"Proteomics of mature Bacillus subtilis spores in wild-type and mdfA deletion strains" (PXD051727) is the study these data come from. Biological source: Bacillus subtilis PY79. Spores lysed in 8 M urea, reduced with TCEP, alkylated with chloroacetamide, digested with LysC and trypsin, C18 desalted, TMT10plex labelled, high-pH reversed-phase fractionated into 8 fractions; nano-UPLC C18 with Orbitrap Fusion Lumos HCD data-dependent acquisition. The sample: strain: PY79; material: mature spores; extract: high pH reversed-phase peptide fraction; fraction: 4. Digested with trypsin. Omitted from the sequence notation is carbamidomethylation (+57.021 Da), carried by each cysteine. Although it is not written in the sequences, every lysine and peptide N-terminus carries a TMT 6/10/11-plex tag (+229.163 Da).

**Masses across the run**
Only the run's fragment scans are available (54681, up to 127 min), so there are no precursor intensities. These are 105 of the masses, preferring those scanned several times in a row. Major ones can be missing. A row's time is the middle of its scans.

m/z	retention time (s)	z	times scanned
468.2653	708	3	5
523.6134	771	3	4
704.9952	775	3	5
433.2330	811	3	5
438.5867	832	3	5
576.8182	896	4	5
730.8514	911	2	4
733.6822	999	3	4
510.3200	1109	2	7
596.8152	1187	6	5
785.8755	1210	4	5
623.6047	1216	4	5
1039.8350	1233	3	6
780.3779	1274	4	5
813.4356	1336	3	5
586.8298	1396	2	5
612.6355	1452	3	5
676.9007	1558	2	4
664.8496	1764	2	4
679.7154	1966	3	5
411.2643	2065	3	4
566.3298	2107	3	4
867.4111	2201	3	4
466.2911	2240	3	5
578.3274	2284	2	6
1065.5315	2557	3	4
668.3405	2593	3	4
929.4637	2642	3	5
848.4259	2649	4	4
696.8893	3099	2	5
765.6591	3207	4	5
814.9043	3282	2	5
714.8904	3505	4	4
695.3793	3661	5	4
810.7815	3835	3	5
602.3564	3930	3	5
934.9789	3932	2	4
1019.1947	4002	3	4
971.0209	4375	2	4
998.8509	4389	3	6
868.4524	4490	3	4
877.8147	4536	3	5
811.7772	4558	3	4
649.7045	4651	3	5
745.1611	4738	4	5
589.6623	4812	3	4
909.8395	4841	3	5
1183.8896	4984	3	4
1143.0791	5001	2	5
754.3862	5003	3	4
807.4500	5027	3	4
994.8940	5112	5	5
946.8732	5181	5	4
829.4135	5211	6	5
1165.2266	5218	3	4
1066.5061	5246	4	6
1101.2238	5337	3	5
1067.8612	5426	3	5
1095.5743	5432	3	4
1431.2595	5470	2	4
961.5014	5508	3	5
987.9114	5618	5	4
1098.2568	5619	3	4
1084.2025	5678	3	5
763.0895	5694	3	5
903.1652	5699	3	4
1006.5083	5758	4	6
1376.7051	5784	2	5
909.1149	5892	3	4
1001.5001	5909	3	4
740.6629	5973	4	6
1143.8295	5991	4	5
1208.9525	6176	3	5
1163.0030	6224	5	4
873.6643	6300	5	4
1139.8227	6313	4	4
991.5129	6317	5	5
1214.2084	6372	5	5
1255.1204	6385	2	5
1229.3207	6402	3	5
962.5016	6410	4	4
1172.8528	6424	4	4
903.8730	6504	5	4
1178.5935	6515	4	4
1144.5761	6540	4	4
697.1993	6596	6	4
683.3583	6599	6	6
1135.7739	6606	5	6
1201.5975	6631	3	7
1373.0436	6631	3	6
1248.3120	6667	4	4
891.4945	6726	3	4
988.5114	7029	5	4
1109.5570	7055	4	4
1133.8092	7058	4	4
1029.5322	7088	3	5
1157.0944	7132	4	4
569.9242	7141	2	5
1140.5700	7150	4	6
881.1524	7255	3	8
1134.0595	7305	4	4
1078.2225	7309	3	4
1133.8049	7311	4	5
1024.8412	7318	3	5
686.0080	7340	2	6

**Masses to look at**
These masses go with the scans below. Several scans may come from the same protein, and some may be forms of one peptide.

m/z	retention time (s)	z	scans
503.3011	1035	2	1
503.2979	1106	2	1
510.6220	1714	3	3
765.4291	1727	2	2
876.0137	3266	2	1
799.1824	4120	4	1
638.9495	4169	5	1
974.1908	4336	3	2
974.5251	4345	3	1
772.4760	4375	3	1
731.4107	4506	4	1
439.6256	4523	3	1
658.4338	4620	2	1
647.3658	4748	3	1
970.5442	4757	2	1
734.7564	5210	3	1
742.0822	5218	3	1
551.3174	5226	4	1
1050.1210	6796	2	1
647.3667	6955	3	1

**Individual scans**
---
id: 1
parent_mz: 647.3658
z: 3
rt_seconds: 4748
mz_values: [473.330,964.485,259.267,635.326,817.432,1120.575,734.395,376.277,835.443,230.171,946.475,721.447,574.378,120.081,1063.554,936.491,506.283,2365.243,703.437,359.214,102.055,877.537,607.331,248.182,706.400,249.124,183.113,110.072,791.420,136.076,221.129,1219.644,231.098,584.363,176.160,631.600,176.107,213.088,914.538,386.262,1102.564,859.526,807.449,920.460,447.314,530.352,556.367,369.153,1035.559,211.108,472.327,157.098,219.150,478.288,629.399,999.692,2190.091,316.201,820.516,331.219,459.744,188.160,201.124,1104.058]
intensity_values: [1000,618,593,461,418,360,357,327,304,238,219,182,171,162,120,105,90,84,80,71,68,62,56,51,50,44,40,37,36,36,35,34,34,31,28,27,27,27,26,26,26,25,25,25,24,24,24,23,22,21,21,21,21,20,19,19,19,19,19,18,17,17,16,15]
Fragment annotation: {"376.277": "y1", "473.330": "y2", "574.378": "y3", "721.447": "y4", "820.516": "y5", "877.537": "y6", "359.214": "b1", "506.283": "b2", "635.326": "b3", "734.395": "b4", "835.443": "b5", "964.485": "b6", "1063.554": "b7", "1120.575": "b8", "1219.644": "b9", "556.367": "y3-H2O", "703.437": "y4-H2O", "859.526": "y6-H2O", "817.432": "b5-H2O", "946.475": "b6-H2O", "1102.564": "b8-H2O", "331.219": "a1", "478.288": "a2", "607.331": "a3", "706.400": "a4", "807.449": "a5", "936.491": "a6", "1035.559": "a7", "157.098": "int VG", "183.113": "int VT-H2O", "201.124": "int VT", "213.088": "int TE-H2O", "221.129": "int FT-CO", "231.098": "int TE", "249.124": "int FT", "102.055": "immonium E", "120.081": "immonium F", "230.171": "whole tag"}
ID: EFEVTEVGVFTPK, 99%
Protein: Elongation factor 4 (lepA, P37949)

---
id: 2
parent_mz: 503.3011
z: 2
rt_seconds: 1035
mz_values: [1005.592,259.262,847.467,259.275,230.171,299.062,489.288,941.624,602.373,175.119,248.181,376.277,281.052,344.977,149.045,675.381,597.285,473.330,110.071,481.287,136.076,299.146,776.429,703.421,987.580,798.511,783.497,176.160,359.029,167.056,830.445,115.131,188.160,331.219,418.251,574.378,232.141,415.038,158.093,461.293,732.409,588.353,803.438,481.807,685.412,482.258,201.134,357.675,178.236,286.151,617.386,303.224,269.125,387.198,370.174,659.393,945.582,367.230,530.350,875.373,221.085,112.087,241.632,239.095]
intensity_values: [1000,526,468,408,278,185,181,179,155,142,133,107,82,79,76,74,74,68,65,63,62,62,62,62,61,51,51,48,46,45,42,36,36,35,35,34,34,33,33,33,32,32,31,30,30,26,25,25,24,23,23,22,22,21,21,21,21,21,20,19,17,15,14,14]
Fragment annotation: {"175.119": "y1", "588.353": "y5", "675.381": "y6", "331.219": "b1", "418.251": "b2", "489.288": "b3", "602.373": "b4", "703.421": "b5", "158.093": "y1-NH3", "286.151": "y2-NH3", "387.198": "y3-NH3", "685.412": "b5-H2O", "303.224": "a1", "461.293": "a3", "574.378": "a4", "1005.592": "precursor", "112.087": "immonium R-NH3", "230.171": "whole tag"}
ID: TSAITQR, 90%
Protein: Elongation factor 4 (lepA, P37949)

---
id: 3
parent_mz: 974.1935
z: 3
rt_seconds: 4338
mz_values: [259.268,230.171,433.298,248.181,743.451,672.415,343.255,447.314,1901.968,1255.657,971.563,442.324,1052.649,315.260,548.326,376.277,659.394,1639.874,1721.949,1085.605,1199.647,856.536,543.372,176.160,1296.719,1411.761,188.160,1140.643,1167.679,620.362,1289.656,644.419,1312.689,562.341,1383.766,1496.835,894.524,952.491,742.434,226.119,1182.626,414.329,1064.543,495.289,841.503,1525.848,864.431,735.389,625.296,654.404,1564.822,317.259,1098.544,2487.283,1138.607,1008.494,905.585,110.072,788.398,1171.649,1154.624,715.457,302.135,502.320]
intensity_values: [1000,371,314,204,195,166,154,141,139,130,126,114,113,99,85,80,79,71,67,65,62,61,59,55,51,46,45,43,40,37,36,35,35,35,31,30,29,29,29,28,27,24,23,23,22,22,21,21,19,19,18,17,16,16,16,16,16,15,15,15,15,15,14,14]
Fragment annotation: {"376.277": "y1", "433.298": "y2", "548.326": "y3", "905.585": "y4", "1052.649": "y5", "1167.679": "y6", "1496.835": "y9", "1721.949": "y11", "343.255": "b1", "442.324": "b2", "543.372": "b3", "672.415": "b4", "743.451": "b5", "856.536": "b6", "971.563": "b7", "1085.605": "b8", "1199.647": "b9", "654.404": "b4-H2O", "1182.626": "b9-NH3", "315.260": "a1", "414.329": "a2", "644.419": "a4", "715.457": "a5", "1171.649": "a9", "226.119": "int PQ", "302.135": "int TEA", "620.362": "int DFK", "735.389": "int DFKN[Deamidated]", "230.171": "whole tag"}
ID: LVTEALDNNPQSIEDFKN[Deamidated]GK, 90%
Protein: Aspartyl/glutamyl-tRNA(Asn/Gln) amidotransferase subunit B (gatB, O30509)

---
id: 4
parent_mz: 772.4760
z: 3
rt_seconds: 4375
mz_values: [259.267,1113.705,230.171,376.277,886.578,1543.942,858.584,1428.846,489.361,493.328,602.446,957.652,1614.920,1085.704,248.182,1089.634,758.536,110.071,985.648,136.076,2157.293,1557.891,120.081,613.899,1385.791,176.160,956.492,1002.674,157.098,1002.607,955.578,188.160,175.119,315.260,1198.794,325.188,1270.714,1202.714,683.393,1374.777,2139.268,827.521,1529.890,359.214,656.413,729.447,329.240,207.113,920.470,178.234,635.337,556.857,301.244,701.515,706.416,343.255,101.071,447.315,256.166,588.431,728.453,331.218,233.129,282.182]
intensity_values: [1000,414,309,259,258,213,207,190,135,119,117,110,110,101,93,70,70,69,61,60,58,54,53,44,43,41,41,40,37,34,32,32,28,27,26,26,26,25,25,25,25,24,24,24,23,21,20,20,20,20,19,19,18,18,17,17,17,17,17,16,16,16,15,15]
Fragment annotation: {"376.277": "y1", "489.361": "y2", "602.446": "y3", "701.515": "y4", "758.536": "y5", "1002.607": "y7", "1089.634": "y8", "1202.714": "y9", "359.214": "b1", "886.578": "b4", "985.648": "b5", "493.328": "b5²⁺", "1113.705": "b6", "613.899": "b7²⁺", "1428.846": "b9", "1557.891": "b10", "1614.920": "b11", "706.416": "b9-NH3²⁺", "331.218": "a1", "858.584": "a4", "957.652": "a5", "1085.704": "a6", "1529.890": "a10", "101.071": "immonium Q", "230.171": "whole tag"}
ID: EKGLVQISDEGVLLK, 99%
Protein: Aspartyl/glutamyl-tRNA(Asn/Gln) amidotransferase subunit B (gatB, O30509)

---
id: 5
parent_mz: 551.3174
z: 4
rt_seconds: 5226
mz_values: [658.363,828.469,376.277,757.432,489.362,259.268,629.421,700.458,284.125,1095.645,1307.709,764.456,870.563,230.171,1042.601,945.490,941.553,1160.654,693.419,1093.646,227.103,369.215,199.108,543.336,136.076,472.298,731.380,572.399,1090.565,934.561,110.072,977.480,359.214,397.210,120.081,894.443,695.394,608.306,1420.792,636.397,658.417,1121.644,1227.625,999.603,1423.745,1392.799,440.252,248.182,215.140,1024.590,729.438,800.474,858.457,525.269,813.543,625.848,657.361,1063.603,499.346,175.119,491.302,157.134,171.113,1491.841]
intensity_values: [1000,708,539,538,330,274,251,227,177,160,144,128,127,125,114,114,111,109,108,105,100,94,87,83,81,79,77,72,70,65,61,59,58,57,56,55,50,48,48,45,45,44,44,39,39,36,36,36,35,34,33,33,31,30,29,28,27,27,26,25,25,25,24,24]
Fragment annotation: {"376.277": "y1", "489.362": "y2", "636.397": "y3", "693.419": "y4", "764.456": "y5", "934.561": "y7", "1063.603": "y8", "1160.654": "y9", "359.214": "b1", "472.298": "b2", "543.336": "b3", "658.363": "b4", "757.432": "b5", "828.469": "b6", "941.553": "b7", "1042.601": "b8", "572.399": "y3-CH4SO", "629.421": "y4-CH4SO", "700.458": "y5-CH4SO", "813.543": "y6-CH4SO", "870.563": "y7-CH4SO", "999.603": "y8-CH4SO", "1024.590": "b8-H2O", "1121.644": "b9-H2O", "1307.709": "b11-H2O", "1420.792": "b12-H2O", "1491.841": "b13-H2O", "729.438": "a5", "800.474": "a6", "171.113": "int VA", "199.108": "int TP", "215.140": "int LT", "227.103": "int PE", "284.125": "int PEG", "397.210": "int PEGL", "525.269": "int PEGLAG", "230.171": "whole tag"}
ID: ELADVALTPEGLAGM[Oxidation]IK, 99%
Protein: Aspartyl/glutamyl-tRNA(Asn/Gln) amidotransferase subunit B (gatB, O30509)

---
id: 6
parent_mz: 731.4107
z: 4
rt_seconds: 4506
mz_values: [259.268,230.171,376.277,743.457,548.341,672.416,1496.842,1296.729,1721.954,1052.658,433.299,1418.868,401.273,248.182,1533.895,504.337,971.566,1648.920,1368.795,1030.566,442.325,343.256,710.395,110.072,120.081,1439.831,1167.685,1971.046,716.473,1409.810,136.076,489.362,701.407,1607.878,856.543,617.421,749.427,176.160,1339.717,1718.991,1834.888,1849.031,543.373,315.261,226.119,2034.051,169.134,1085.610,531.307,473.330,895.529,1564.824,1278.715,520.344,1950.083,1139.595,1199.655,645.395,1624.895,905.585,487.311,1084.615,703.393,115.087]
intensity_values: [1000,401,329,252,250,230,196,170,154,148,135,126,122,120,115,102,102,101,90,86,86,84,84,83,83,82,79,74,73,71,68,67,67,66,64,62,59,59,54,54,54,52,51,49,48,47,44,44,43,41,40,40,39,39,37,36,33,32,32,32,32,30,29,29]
Fragment annotation: {"376.277": "y1", "433.299": "y2", "905.585": "y4", "1052.658": "y5", "1167.685": "y6", "1296.729": "y7", "1409.810": "y8", "1496.842": "y9", "1721.954": "y11", "343.256": "b1", "442.325": "b2", "543.373": "b3", "672.416": "b4", "743.457": "b5", "856.543": "b6", "971.566": "b7", "1085.610": "b8", "1199.655": "b9", "1624.895": "b13", "1278.715": "y7-H2O", "315.261": "a1", "120.081": "immonium F", "230.171": "whole tag"}
ID: LVTEALDNNPQSIEDFKN[Deamidated]GK with an M+2 precursor, 90%
Protein: Aspartyl/glutamyl-tRNA(Asn/Gln) amidotransferase subunit B (gatB, O30509)

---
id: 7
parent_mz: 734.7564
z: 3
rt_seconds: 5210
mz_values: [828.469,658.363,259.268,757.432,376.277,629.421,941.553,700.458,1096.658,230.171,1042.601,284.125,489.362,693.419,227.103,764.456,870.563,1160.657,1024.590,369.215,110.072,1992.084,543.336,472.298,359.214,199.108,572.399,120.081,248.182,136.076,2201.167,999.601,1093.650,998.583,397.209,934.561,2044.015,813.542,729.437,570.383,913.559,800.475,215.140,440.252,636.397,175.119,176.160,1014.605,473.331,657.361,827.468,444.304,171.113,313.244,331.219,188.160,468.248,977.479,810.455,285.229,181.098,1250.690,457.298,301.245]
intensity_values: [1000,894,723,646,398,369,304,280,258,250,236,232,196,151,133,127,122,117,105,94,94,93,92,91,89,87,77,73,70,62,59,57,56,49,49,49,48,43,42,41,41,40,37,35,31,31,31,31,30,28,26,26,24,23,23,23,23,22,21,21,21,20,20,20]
Same neutral mass as scan 5, in a different charge state and at about the same time. The peaks in common include that scan's b8, y1, y2, y3, y4, y5, y7 and y9.
Fragment annotation: {"376.277": "y1", "489.362": "y2", "636.397": "y3", "693.419": "y4", "764.456": "y5", "934.561": "y7", "1160.657": "y9", "359.214": "b1", "472.298": "b2", "543.336": "b3", "658.363": "b4", "757.432": "b5", "828.469": "b6", "941.553": "b7", "1042.601": "b8", "572.399": "y3-CH4SO", "629.421": "y4-CH4SO", "700.458": "y5-CH4SO", "813.542": "y6-CH4SO", "870.563": "y7-CH4SO", "999.601": "y8-CH4SO", "1096.658": "y9-CH4SO", "810.455": "b6-H2O", "1024.590": "b8-H2O", "1250.690": "b10-H2O", "331.219": "a1", "444.304": "a2", "729.437": "a5", "800.475": "a6", "913.559": "a7", "1014.605": "a8", "171.113": "int VA", "181.098": "int TP-H2O", "199.108": "int TP", "215.140": "int LT", "227.103": "int PE", "284.125": "int PEG", "397.209": "int PEGL", "468.248": "int PEGLA", "230.171": "whole tag"}
ID: ELADVALTPEGLAGM[Oxidation]IK, 99%
Protein: Aspartyl/glutamyl-tRNA(Asn/Gln) amidotransferase subunit B (gatB, O30509)

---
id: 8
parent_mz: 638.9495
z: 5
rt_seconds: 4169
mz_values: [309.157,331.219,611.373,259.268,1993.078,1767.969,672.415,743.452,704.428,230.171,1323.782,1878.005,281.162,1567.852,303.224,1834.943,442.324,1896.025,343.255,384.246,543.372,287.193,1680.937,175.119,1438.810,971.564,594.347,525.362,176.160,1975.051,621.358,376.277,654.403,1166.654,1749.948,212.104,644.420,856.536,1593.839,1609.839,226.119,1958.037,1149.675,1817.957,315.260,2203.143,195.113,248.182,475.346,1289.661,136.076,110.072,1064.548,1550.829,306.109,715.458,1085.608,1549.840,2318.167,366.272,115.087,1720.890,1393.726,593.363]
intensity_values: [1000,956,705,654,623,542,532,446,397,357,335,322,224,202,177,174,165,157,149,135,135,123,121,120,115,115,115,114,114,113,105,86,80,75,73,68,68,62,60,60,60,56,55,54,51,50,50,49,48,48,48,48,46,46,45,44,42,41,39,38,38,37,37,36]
Compared with scan 3, the neutral mass is about 270.15 Da heavier. Shared peaks include that scan's b1, b2, b3, b4, b5, b6, b7 and b8.
Fragment annotation: {"175.119": "y1", "704.428": "y4", "343.255": "b1", "442.324": "b2", "543.372": "b3", "672.415": "b4", "743.452": "b5", "856.536": "b6", "971.564": "b7", "1085.608": "b8", "1549.840": "y9-NH3", "1749.948": "y11-NH3", "1878.005": "y12-NH3", "2203.143": "y15-NH3", "2318.167": "y16-NH3", "525.362": "b3-H2O", "654.403": "b4-H2O", "315.260": "a1", "644.420": "a4", "715.458": "a5", "230.171": "whole tag"}
ID: LVTEALDNNPQSIEDFKNGKDR, 90%
Protein: Aspartyl/glutamyl-tRNA(Asn/Gln) amidotransferase subunit B (gatB, O30509)

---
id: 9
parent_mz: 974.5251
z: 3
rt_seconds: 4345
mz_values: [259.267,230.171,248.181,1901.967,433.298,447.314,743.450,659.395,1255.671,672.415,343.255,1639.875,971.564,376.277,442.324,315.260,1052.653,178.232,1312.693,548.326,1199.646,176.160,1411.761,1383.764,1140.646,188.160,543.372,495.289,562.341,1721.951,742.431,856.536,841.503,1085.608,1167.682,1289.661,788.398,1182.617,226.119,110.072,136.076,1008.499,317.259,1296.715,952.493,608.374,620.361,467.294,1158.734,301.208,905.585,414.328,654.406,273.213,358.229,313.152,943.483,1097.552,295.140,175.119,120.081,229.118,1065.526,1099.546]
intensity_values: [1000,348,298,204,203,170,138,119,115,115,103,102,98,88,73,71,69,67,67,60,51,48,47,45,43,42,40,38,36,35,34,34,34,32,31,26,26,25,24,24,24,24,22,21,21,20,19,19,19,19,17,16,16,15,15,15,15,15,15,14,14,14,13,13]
Fragment annotation: {"376.277": "y1", "433.298": "y2", "548.326": "y3", "905.585": "y4", "1052.653": "y5", "1167.682": "y6", "1721.951": "y11", "343.255": "b1", "442.324": "b2", "543.372": "b3", "672.415": "b4", "743.450": "b5", "856.536": "b6", "971.564": "b7", "1085.608": "b8", "1199.646": "b9", "654.406": "b4-H2O", "1182.617": "b9-NH3", "315.260": "a1", "414.328": "a2", "295.140": "int PQS-H2O", "313.152": "int PQS", "620.361": "int DFK", "120.081": "immonium F", "230.171": "whole tag"}
ID: LVTEALDNNPQSIEDFKN[Deamidated]GK with an M+1 precursor, 75%; or LVTEALDNNPQ[Deamidated]SIEDFKN[Deamidated]GK, 10%
Protein: Aspartyl/glutamyl-tRNA(Asn/Gln) amidotransferase subunit B (gatB, O30509)

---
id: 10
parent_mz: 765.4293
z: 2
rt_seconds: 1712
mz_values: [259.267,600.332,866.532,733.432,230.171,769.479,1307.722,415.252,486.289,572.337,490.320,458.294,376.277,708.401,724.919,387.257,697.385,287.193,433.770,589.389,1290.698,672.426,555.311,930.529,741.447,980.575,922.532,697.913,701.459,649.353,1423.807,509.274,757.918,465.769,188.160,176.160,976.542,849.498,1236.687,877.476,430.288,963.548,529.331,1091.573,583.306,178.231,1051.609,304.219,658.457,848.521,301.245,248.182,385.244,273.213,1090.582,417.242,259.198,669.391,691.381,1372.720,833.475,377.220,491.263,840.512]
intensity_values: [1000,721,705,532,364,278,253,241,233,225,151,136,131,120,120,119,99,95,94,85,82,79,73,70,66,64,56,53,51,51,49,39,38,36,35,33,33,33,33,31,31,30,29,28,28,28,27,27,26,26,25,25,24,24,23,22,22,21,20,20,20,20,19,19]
Fragment annotation: {"376.277": "y1", "490.320": "y2", "589.389": "y3", "833.475": "y5", "417.242": "y5²⁺", "930.529": "y6", "465.769": "y6²⁺", "287.193": "b1", "415.252": "b2", "486.289": "b3", "600.332": "b4", "697.385": "b5", "672.426": "y4-CH4SO", "769.479": "y5-CH4SO", "385.244": "y5-CH4SO²⁺", "866.532": "y6-CH4SO", "433.770": "y6-CH4SO²⁺", "980.575": "y7-CH4SO", "1051.609": "y8-CH4SO", "583.306": "b4-NH3", "877.476": "b7-CH4SO", "976.542": "b8-CH4SO", "1090.582": "b9-CH4SO", "259.198": "a1", "387.257": "a2", "458.294": "a3", "572.337": "a4", "669.391": "a5", "733.432": "precursor-CH4SO²⁺", "230.171": "whole tag"}
ID: GQANPPM[Oxidation]VNK, 99%
Protein: Aspartyl/glutamyl-tRNA(Asn/Gln) amidotransferase subunit B (gatB, O30509)

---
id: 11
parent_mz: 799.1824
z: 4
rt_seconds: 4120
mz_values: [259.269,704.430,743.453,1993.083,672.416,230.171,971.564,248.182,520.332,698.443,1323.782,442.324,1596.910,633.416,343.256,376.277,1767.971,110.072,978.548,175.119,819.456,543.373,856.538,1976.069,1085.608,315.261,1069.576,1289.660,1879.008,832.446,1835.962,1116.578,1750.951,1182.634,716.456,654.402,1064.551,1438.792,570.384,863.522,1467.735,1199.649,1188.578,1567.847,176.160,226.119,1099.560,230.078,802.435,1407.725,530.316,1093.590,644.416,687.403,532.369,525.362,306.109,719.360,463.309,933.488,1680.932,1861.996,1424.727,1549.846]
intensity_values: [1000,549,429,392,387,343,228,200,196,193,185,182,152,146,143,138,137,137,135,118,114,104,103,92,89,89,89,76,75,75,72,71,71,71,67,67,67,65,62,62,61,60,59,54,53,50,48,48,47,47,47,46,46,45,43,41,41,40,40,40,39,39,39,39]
Fragment annotation: {"175.119": "y1", "704.430": "y4", "819.456": "y5", "1323.782": "y7", "1567.847": "y9", "1680.932": "y10", "1767.971": "y11", "1993.083": "y13", "343.256": "b1", "442.324": "b2", "543.373": "b3", "672.416": "b4", "743.453": "b5", "856.538": "b6", "971.564": "b7", "1085.608": "b8", "1199.649": "b9", "687.403": "y4-NH3", "802.435": "y5-NH3", "1549.846": "y9-H2O", "1750.951": "y11-NH3", "1879.008": "y12-NH3", "1976.069": "y13-NH3", "525.362": "b3-H2O", "654.402": "b4-H2O", "1182.634": "b9-NH3", "1407.725": "b11-NH3", "315.261": "a1", "644.416": "a4", "226.119": "int PQ", "230.078": "int DN", "530.316": "int KN[Deamidated]G", "230.171": "whole tag"}
ID: LVTEALDNNPQSIEDFKN[Deamidated]GKDR with an M+2 precursor, 90%
Protein: Aspartyl/glutamyl-tRNA(Asn/Gln) amidotransferase subunit B (gatB, O30509)

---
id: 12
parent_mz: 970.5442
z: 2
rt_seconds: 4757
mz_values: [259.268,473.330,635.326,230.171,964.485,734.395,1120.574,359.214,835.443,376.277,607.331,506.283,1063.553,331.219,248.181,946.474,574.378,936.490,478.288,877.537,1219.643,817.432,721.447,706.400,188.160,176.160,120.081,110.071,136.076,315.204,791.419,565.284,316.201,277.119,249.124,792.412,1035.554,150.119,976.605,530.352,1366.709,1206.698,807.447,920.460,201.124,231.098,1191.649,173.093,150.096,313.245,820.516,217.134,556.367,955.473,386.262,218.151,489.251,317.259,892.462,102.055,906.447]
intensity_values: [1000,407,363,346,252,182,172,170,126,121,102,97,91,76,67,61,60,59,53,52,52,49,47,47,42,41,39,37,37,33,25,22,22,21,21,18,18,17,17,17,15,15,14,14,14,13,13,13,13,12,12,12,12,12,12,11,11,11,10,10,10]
Same neutral mass as scan 1, in a different charge state and at about the same time. Recurring here: scan 1's b8, b9, y1, y2, y3, y4, y5 and y6.
Fragment annotation: {"376.277": "y1", "473.330": "y2", "574.378": "y3", "721.447": "y4", "820.516": "y5", "877.537": "y6", "976.605": "y7", "1206.698": "y9", "359.214": "b1", "506.283": "b2", "635.326": "b3", "734.395": "b4", "835.443": "b5", "964.485": "b6", "1063.553": "b7", "1120.574": "b8", "1219.643": "b9", "1366.709": "b10", "556.367": "y3-H2O", "817.432": "b5-H2O", "946.474": "b6-H2O", "331.219": "a1", "478.288": "a2", "607.331": "a3", "706.400": "a4", "807.447": "a5", "936.490": "a6", "1035.554": "a7", "1191.649": "a9", "201.124": "int VT", "231.098": "int TE", "249.124": "int FT", "277.119": "int FE", "102.055": "immonium E", "120.081": "immonium F", "230.171": "whole tag"}
ID: EFEVTEVGVFTPK, 99%
Protein: Elongation factor 4 (lepA, P37949)

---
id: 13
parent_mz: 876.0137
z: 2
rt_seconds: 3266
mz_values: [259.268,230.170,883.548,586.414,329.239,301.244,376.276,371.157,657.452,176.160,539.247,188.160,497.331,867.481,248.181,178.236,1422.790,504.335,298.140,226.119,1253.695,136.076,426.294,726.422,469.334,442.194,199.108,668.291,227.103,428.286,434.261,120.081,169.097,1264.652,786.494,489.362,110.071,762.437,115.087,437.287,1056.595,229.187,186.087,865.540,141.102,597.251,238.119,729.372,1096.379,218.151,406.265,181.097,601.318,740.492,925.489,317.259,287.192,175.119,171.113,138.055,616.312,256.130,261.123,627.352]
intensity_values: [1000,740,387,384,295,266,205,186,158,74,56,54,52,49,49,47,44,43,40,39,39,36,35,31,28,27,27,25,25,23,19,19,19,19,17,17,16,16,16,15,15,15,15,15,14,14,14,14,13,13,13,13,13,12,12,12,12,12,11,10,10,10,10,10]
Fragment annotation: {"376.276": "y1", "489.362": "y2", "586.414": "y3", "657.452": "y4", "786.494": "y5", "883.548": "y6", "1253.695": "y10", "627.352": "y10²⁺", "329.239": "b1", "426.294": "b2", "497.331": "b3", "867.481": "b7", "865.540": "y6-H2O", "301.244": "a1", "469.334": "a3", "238.119": "int PTG-H2O", "256.130": "int PTG", "298.140": "int PEA", "371.157": "int PTGD", "539.247": "int PAPTGD", "597.251": "int PTGDPE", "230.170": "whole tag"}
ID: VPAPTGDPEAPLK with an M+1 precursor, 99%
Protein: Elongation factor 4 (lepA, P37949)

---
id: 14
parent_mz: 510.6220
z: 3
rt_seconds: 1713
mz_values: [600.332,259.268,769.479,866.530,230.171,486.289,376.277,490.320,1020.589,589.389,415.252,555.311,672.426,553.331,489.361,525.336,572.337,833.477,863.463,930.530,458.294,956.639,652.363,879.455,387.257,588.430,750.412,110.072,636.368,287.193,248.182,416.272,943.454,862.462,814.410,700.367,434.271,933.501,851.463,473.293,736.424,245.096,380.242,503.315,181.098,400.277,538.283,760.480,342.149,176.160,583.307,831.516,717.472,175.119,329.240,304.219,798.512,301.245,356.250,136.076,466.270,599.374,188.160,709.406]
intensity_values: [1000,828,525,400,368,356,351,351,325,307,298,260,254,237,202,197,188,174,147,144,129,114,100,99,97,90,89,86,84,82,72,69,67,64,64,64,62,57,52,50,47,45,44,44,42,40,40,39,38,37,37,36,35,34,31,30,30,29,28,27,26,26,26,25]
Same neutral mass as scan 10, in a different charge state and at about the same time. Recurring here: scan 10's b2, b3, b4, y1, y2, y3, y5 and y6.
Fragment annotation: {"376.277": "y1", "490.320": "y2", "589.389": "y3", "736.424": "y4", "833.477": "y5", "930.530": "y6", "287.193": "b1", "415.252": "b2", "486.289": "b3", "600.332": "b4", "473.293": "y2-NH3", "672.426": "y4-CH4SO", "769.479": "y5-CH4SO", "866.530": "y6-CH4SO", "583.307": "b4-NH3", "387.257": "a2", "458.294": "a3", "572.337": "a4", "342.149": "int PPM[Oxidation]", "230.171": "whole tag"}
ID: GQANPPM[Oxidation]VNK, 99%
Protein: Aspartyl/glutamyl-tRNA(Asn/Gln) amidotransferase subunit B (gatB, O30509)

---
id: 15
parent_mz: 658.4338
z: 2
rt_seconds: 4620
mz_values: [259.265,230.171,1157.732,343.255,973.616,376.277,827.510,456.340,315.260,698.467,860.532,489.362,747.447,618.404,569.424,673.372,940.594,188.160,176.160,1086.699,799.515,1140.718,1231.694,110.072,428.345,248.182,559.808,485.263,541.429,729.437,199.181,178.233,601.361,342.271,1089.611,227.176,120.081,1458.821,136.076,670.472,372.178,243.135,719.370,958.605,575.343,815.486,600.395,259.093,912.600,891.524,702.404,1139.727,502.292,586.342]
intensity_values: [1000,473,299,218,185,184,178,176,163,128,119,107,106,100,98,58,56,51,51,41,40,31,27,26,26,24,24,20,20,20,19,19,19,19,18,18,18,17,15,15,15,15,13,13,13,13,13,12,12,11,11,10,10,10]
Fragment annotation: {"376.277": "y1", "489.362": "y2", "618.404": "y3", "747.447": "y4", "860.532": "y5", "973.616": "y6", "343.255": "b1", "456.340": "b2", "569.424": "b3", "698.467": "b4", "827.510": "b5", "940.594": "b6", "600.395": "y3-H2O", "729.437": "y4-H2O", "315.260": "a1", "428.345": "a2", "541.429": "a3", "670.472": "a4", "799.515": "a5", "912.600": "a6", "199.181": "int LL-CO", "227.176": "int LL", "243.135": "int LE", "259.093": "int EE", "372.178": "int LEE", "485.263": "int LLEE", "230.171": "whole tag"}
ID: ILLEEIK, 75%; or LILEELK, 25%
Protein: Aspartyl/glutamyl-tRNA(Asn/Gln) amidotransferase subunit B (gatB, O30509) (or a close relative)

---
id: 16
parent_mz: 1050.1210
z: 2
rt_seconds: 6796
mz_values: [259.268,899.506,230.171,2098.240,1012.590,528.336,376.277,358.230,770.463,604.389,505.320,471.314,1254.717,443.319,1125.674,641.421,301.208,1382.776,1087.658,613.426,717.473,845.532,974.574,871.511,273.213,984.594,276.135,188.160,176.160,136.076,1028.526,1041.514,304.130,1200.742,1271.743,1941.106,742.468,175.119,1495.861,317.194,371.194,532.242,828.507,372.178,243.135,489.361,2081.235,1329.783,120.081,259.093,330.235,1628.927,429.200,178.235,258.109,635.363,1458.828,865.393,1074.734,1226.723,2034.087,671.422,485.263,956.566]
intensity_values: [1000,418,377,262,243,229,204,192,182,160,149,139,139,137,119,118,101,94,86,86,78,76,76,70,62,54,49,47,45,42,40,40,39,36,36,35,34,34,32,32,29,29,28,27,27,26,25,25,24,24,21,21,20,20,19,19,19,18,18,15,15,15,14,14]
Fragment annotation: {"376.277": "y1", "505.320": "y2", "604.389": "y3", "717.473": "y4", "845.532": "y5", "974.574": "y6", "1087.658": "y7", "1200.742": "y8", "1329.783": "y9", "1458.828": "y10", "1628.927": "y12", "871.511": "y13²⁺", "301.208": "b1", "358.230": "b2", "471.314": "b3", "528.336": "b4", "641.421": "b5", "770.463": "b6", "899.506": "b7", "1012.590": "b8", "1125.674": "b9", "1254.717": "b10", "1382.776": "b11", "1495.861": "b12", "828.507": "y5-NH3", "956.566": "y6-H2O", "273.213": "a1", "330.235": "a2", "443.319": "a3", "613.426": "a5", "742.468": "a6", "984.594": "a8", "1226.723": "a10", "243.135": "int IE", "258.109": "int EQ", "259.093": "int EE", "371.194": "int LEQ", "372.178": "int IEE", "429.200": "int GIEE", "485.263": "int IEEI", "230.171": "whole tag"}
ID: AGIGIEEILEQIVEK, 99%
Protein: Elongation factor 4 (lepA, P37949)

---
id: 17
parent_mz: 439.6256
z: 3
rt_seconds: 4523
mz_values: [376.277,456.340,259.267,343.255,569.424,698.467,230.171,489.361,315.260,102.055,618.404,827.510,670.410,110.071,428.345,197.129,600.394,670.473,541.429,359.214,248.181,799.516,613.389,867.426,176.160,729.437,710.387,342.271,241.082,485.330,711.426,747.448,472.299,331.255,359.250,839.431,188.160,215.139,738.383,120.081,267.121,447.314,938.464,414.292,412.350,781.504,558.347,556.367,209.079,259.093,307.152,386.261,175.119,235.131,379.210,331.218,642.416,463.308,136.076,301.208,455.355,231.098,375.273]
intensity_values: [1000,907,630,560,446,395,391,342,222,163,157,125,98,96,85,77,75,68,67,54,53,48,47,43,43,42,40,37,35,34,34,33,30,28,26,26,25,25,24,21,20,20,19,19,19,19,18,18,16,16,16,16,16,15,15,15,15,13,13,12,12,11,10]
Fragment annotation: {"376.277": "y1", "489.361": "y2", "618.404": "y3", "747.448": "y4", "343.255": "b1", "456.340": "b2", "569.424": "b3", "698.467": "b4", "827.510": "b5", "359.250": "y1-NH3", "600.394": "y3-H2O", "729.437": "y4-H2O", "315.260": "a1", "428.345": "a2", "541.429": "a3", "670.473": "a4", "799.516": "a5", "231.098": "int EE-CO", "241.082": "int EE-H2O", "259.093": "int EE", "102.055": "immonium E", "230.171": "whole tag"}
ID: ILLEEIK with an M+1 precursor, 80%; or LILEELK with an M+1 precursor, 20%
Protein: Aspartyl/glutamyl-tRNA(Asn/Gln) amidotransferase subunit B (gatB, O30509) (or a close relative)

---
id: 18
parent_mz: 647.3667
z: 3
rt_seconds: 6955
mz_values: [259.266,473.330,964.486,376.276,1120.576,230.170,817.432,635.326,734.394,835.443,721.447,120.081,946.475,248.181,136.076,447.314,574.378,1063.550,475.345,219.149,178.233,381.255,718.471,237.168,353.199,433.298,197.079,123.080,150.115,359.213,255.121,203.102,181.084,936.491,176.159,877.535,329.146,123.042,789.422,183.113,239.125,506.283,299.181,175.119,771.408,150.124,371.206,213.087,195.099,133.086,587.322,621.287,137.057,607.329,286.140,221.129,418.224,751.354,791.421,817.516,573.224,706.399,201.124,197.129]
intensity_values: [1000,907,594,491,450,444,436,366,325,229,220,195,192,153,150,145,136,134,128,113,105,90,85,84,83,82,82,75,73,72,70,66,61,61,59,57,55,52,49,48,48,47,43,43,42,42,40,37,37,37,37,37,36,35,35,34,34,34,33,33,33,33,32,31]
The same precursor as scan 1, but 37 min later. The peaks in common include scan 1's b6, b7, b8, y1, y2, y3, y4 and y6.
Fragment annotation: {"376.276": "y1", "473.330": "y2", "237.168": "y2²⁺", "574.378": "y3", "721.447": "y4", "877.535": "y6", "359.213": "b1", "506.283": "b2", "635.326": "b3", "734.394": "b4", "835.443": "b5", "964.486": "b6", "1063.550": "b7", "1120.576": "b8", "817.432": "b5-H2O", "946.475": "b6-H2O", "607.329": "a3", "706.399": "a4", "936.491": "a6", "183.113": "int VT-H2O", "201.124": "int VT", "286.140": "int EVG", "120.081": "immonium F", "230.170": "whole tag"}
ID: EFEVTEVGVFTPK, 99%
Protein: Elongation factor 4 (lepA, P37949)

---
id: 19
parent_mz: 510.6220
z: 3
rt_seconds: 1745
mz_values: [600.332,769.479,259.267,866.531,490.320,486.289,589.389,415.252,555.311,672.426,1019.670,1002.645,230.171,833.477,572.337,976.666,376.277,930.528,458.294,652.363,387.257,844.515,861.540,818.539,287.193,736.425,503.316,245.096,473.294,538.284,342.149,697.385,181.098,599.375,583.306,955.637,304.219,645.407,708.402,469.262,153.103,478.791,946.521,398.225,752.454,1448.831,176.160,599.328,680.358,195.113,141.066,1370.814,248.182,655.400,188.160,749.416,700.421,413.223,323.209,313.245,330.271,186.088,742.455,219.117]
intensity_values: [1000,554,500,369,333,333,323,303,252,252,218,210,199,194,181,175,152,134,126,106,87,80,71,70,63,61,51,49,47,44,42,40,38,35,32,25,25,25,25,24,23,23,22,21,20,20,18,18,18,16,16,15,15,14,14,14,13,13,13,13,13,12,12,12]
The same precursor as scan 14. Recurring here: scan 14's b3, b4, y1, y2, y3, y4, y5 and y6.
Fragment annotation: {"376.277": "y1", "490.320": "y2", "589.389": "y3", "736.425": "y4", "833.477": "y5", "930.528": "y6", "287.193": "b1", "415.252": "b2", "486.289": "b3", "600.332": "b4", "697.385": "b5", "473.294": "y2-NH3", "672.426": "y4-CH4SO", "769.479": "y5-CH4SO", "866.531": "y6-CH4SO", "398.225": "b2-NH3", "469.262": "b3-NH3", "583.306": "b4-NH3", "680.358": "b5-NH3", "387.257": "a2", "458.294": "a3", "572.337": "a4", "186.088": "int AN", "195.113": "int PP", "245.096": "int PM[Oxidation]", "342.149": "int PPM[Oxidation]", "230.171": "whole tag"}
ID: GQANPPM[Oxidation]VNK, 99%
Protein: Aspartyl/glutamyl-tRNA(Asn/Gln) amidotransferase subunit B (gatB, O30509)

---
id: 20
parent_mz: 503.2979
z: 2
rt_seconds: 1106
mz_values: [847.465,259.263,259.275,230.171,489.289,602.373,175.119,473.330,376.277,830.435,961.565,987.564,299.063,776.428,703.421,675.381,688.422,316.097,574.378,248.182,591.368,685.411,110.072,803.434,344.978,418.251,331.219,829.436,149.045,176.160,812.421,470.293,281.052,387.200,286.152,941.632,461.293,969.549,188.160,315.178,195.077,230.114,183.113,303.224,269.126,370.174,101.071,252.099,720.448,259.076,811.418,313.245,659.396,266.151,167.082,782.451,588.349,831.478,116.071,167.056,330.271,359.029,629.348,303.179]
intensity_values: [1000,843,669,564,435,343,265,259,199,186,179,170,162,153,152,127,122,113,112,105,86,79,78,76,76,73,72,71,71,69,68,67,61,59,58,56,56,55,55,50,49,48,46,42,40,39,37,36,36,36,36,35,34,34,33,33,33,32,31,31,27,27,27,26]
The same precursor as scan 2. Recurring here: that scan's b1, b2, b3, b4, b5, y1, y5 and y6.
Fragment annotation: {"175.119": "y1", "303.179": "y2", "588.349": "y5", "675.381": "y6", "331.219": "b1", "418.251": "b2", "489.289": "b3", "602.373": "b4", "703.421": "b5", "831.478": "b6", "286.152": "y2-NH3", "387.200": "y3-NH3", "685.411": "b5-H2O", "303.224": "a1", "461.293": "a3", "574.378": "a4", "101.071": "immonium Q", "230.171": "whole tag"}
ID: TSAITQR, 99%
Protein: Elongation factor 4 (lepA, P37949)

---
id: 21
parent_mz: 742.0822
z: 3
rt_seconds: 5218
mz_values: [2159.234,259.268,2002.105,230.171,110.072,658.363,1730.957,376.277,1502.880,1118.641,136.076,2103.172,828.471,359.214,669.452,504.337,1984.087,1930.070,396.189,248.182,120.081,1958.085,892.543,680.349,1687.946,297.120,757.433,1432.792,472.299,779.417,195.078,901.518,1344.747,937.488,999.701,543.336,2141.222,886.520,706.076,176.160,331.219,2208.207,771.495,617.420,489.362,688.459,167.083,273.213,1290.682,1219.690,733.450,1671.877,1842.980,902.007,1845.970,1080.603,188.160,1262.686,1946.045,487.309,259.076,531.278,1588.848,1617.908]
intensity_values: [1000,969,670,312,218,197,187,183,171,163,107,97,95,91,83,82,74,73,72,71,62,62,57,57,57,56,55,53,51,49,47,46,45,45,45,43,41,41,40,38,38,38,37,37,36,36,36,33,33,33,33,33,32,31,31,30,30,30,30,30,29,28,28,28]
Fragment annotation: {"376.277": "y1", "489.362": "y2", "359.214": "b1", "472.299": "b2", "543.336": "b3", "658.363": "b4", "757.433": "b5", "828.471": "b6", "1290.682": "b10", "1588.848": "b14", "1118.641": "y9-CH4SO", "1219.690": "y10-CH4SO", "1502.880": "y13-CH4SO", "1617.908": "y14-CH4SO", "1671.877": "b15-CH4SO", "331.219": "a1", "1262.686": "a10", "230.171": "whole tag"}
ID: ELADVALTPEGLAGM[Oxidation]IK with a sodium ion in place of a proton (+21.982 Da); the site is not settled, 40%
Protein: Aspartyl/glutamyl-tRNA(Asn/Gln) amidotransferase subunit B (gatB, O30509), if the peptide is right

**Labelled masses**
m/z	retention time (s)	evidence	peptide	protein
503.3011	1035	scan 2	TSAITQR	lepA
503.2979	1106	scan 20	TSAITQR	lepA
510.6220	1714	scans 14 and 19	GQANPPM[Oxidation]VNK	gatB
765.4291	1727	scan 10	GQANPPM[Oxidation]VNK	gatB
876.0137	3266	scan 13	VPAPTGDPEAPLK with an M+1 precursor	lepA
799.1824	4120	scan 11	LVTEALDNNPQSIEDFKN[Deamidated]GKDR with an M+2 precursor	gatB
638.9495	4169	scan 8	LVTEALDNNPQSIEDFKNGKDR	gatB
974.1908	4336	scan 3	LVTEALDNNPQSIEDFKN[Deamidated]GK	gatB
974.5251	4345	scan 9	LVTEALDNNPQSIEDFKN[Deamidated]GK with an M+1 precursor (uncertain)	gatB
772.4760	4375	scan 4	EKGLVQISDEGVLLK	gatB
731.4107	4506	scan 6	LVTEALDNNPQSIEDFKN[Deamidated]GK with an M+2 precursor	gatB
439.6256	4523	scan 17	ILLEEIK with an M+1 precursor (I or L uncertain)	gatB (or a close relative)
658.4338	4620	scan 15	ILLEEIK (I or L uncertain)	gatB (or a close relative)
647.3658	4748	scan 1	EFEVTEVGVFTPK	lepA
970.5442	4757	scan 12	EFEVTEVGVFTPK	lepA
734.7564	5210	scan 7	ELADVALTPEGLAGM[Oxidation]IK	gatB
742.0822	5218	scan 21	ELADVALTPEGLAGM[Oxidation]IK + a sodium ion in place of a proton (+21.982 Da) (site open) (only a guess)	gatB, if the peptide is right
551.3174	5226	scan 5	ELADVALTPEGLAGM[Oxidation]IK	gatB
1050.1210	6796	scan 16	AGIGIEEILEQIVEK	lepA
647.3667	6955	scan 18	EFEVTEVGVFTPK	lepA

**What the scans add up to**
- Scans 1, 2, 12, 13, 16, 18 and 20: 4 peptides of Elongation factor 4 (lepA, P37949). These scans cover residues 38-44, 175-202 and 241-253 of its 612 residues.
- Scans 3, 4, 5, 6, 7, 8, 9, 10, 11, 14, 15, 17 and 19: 6 peptides of Aspartyl/glutamyl-tRNA(Asn/Gln) amidotransferase subunit B (gatB, O30509). These scans cover residues 359-375, 407-443 and 458-474 of its 476 residues. 1 of the peptides could also come from a close relative. Scan 21 may belong here too.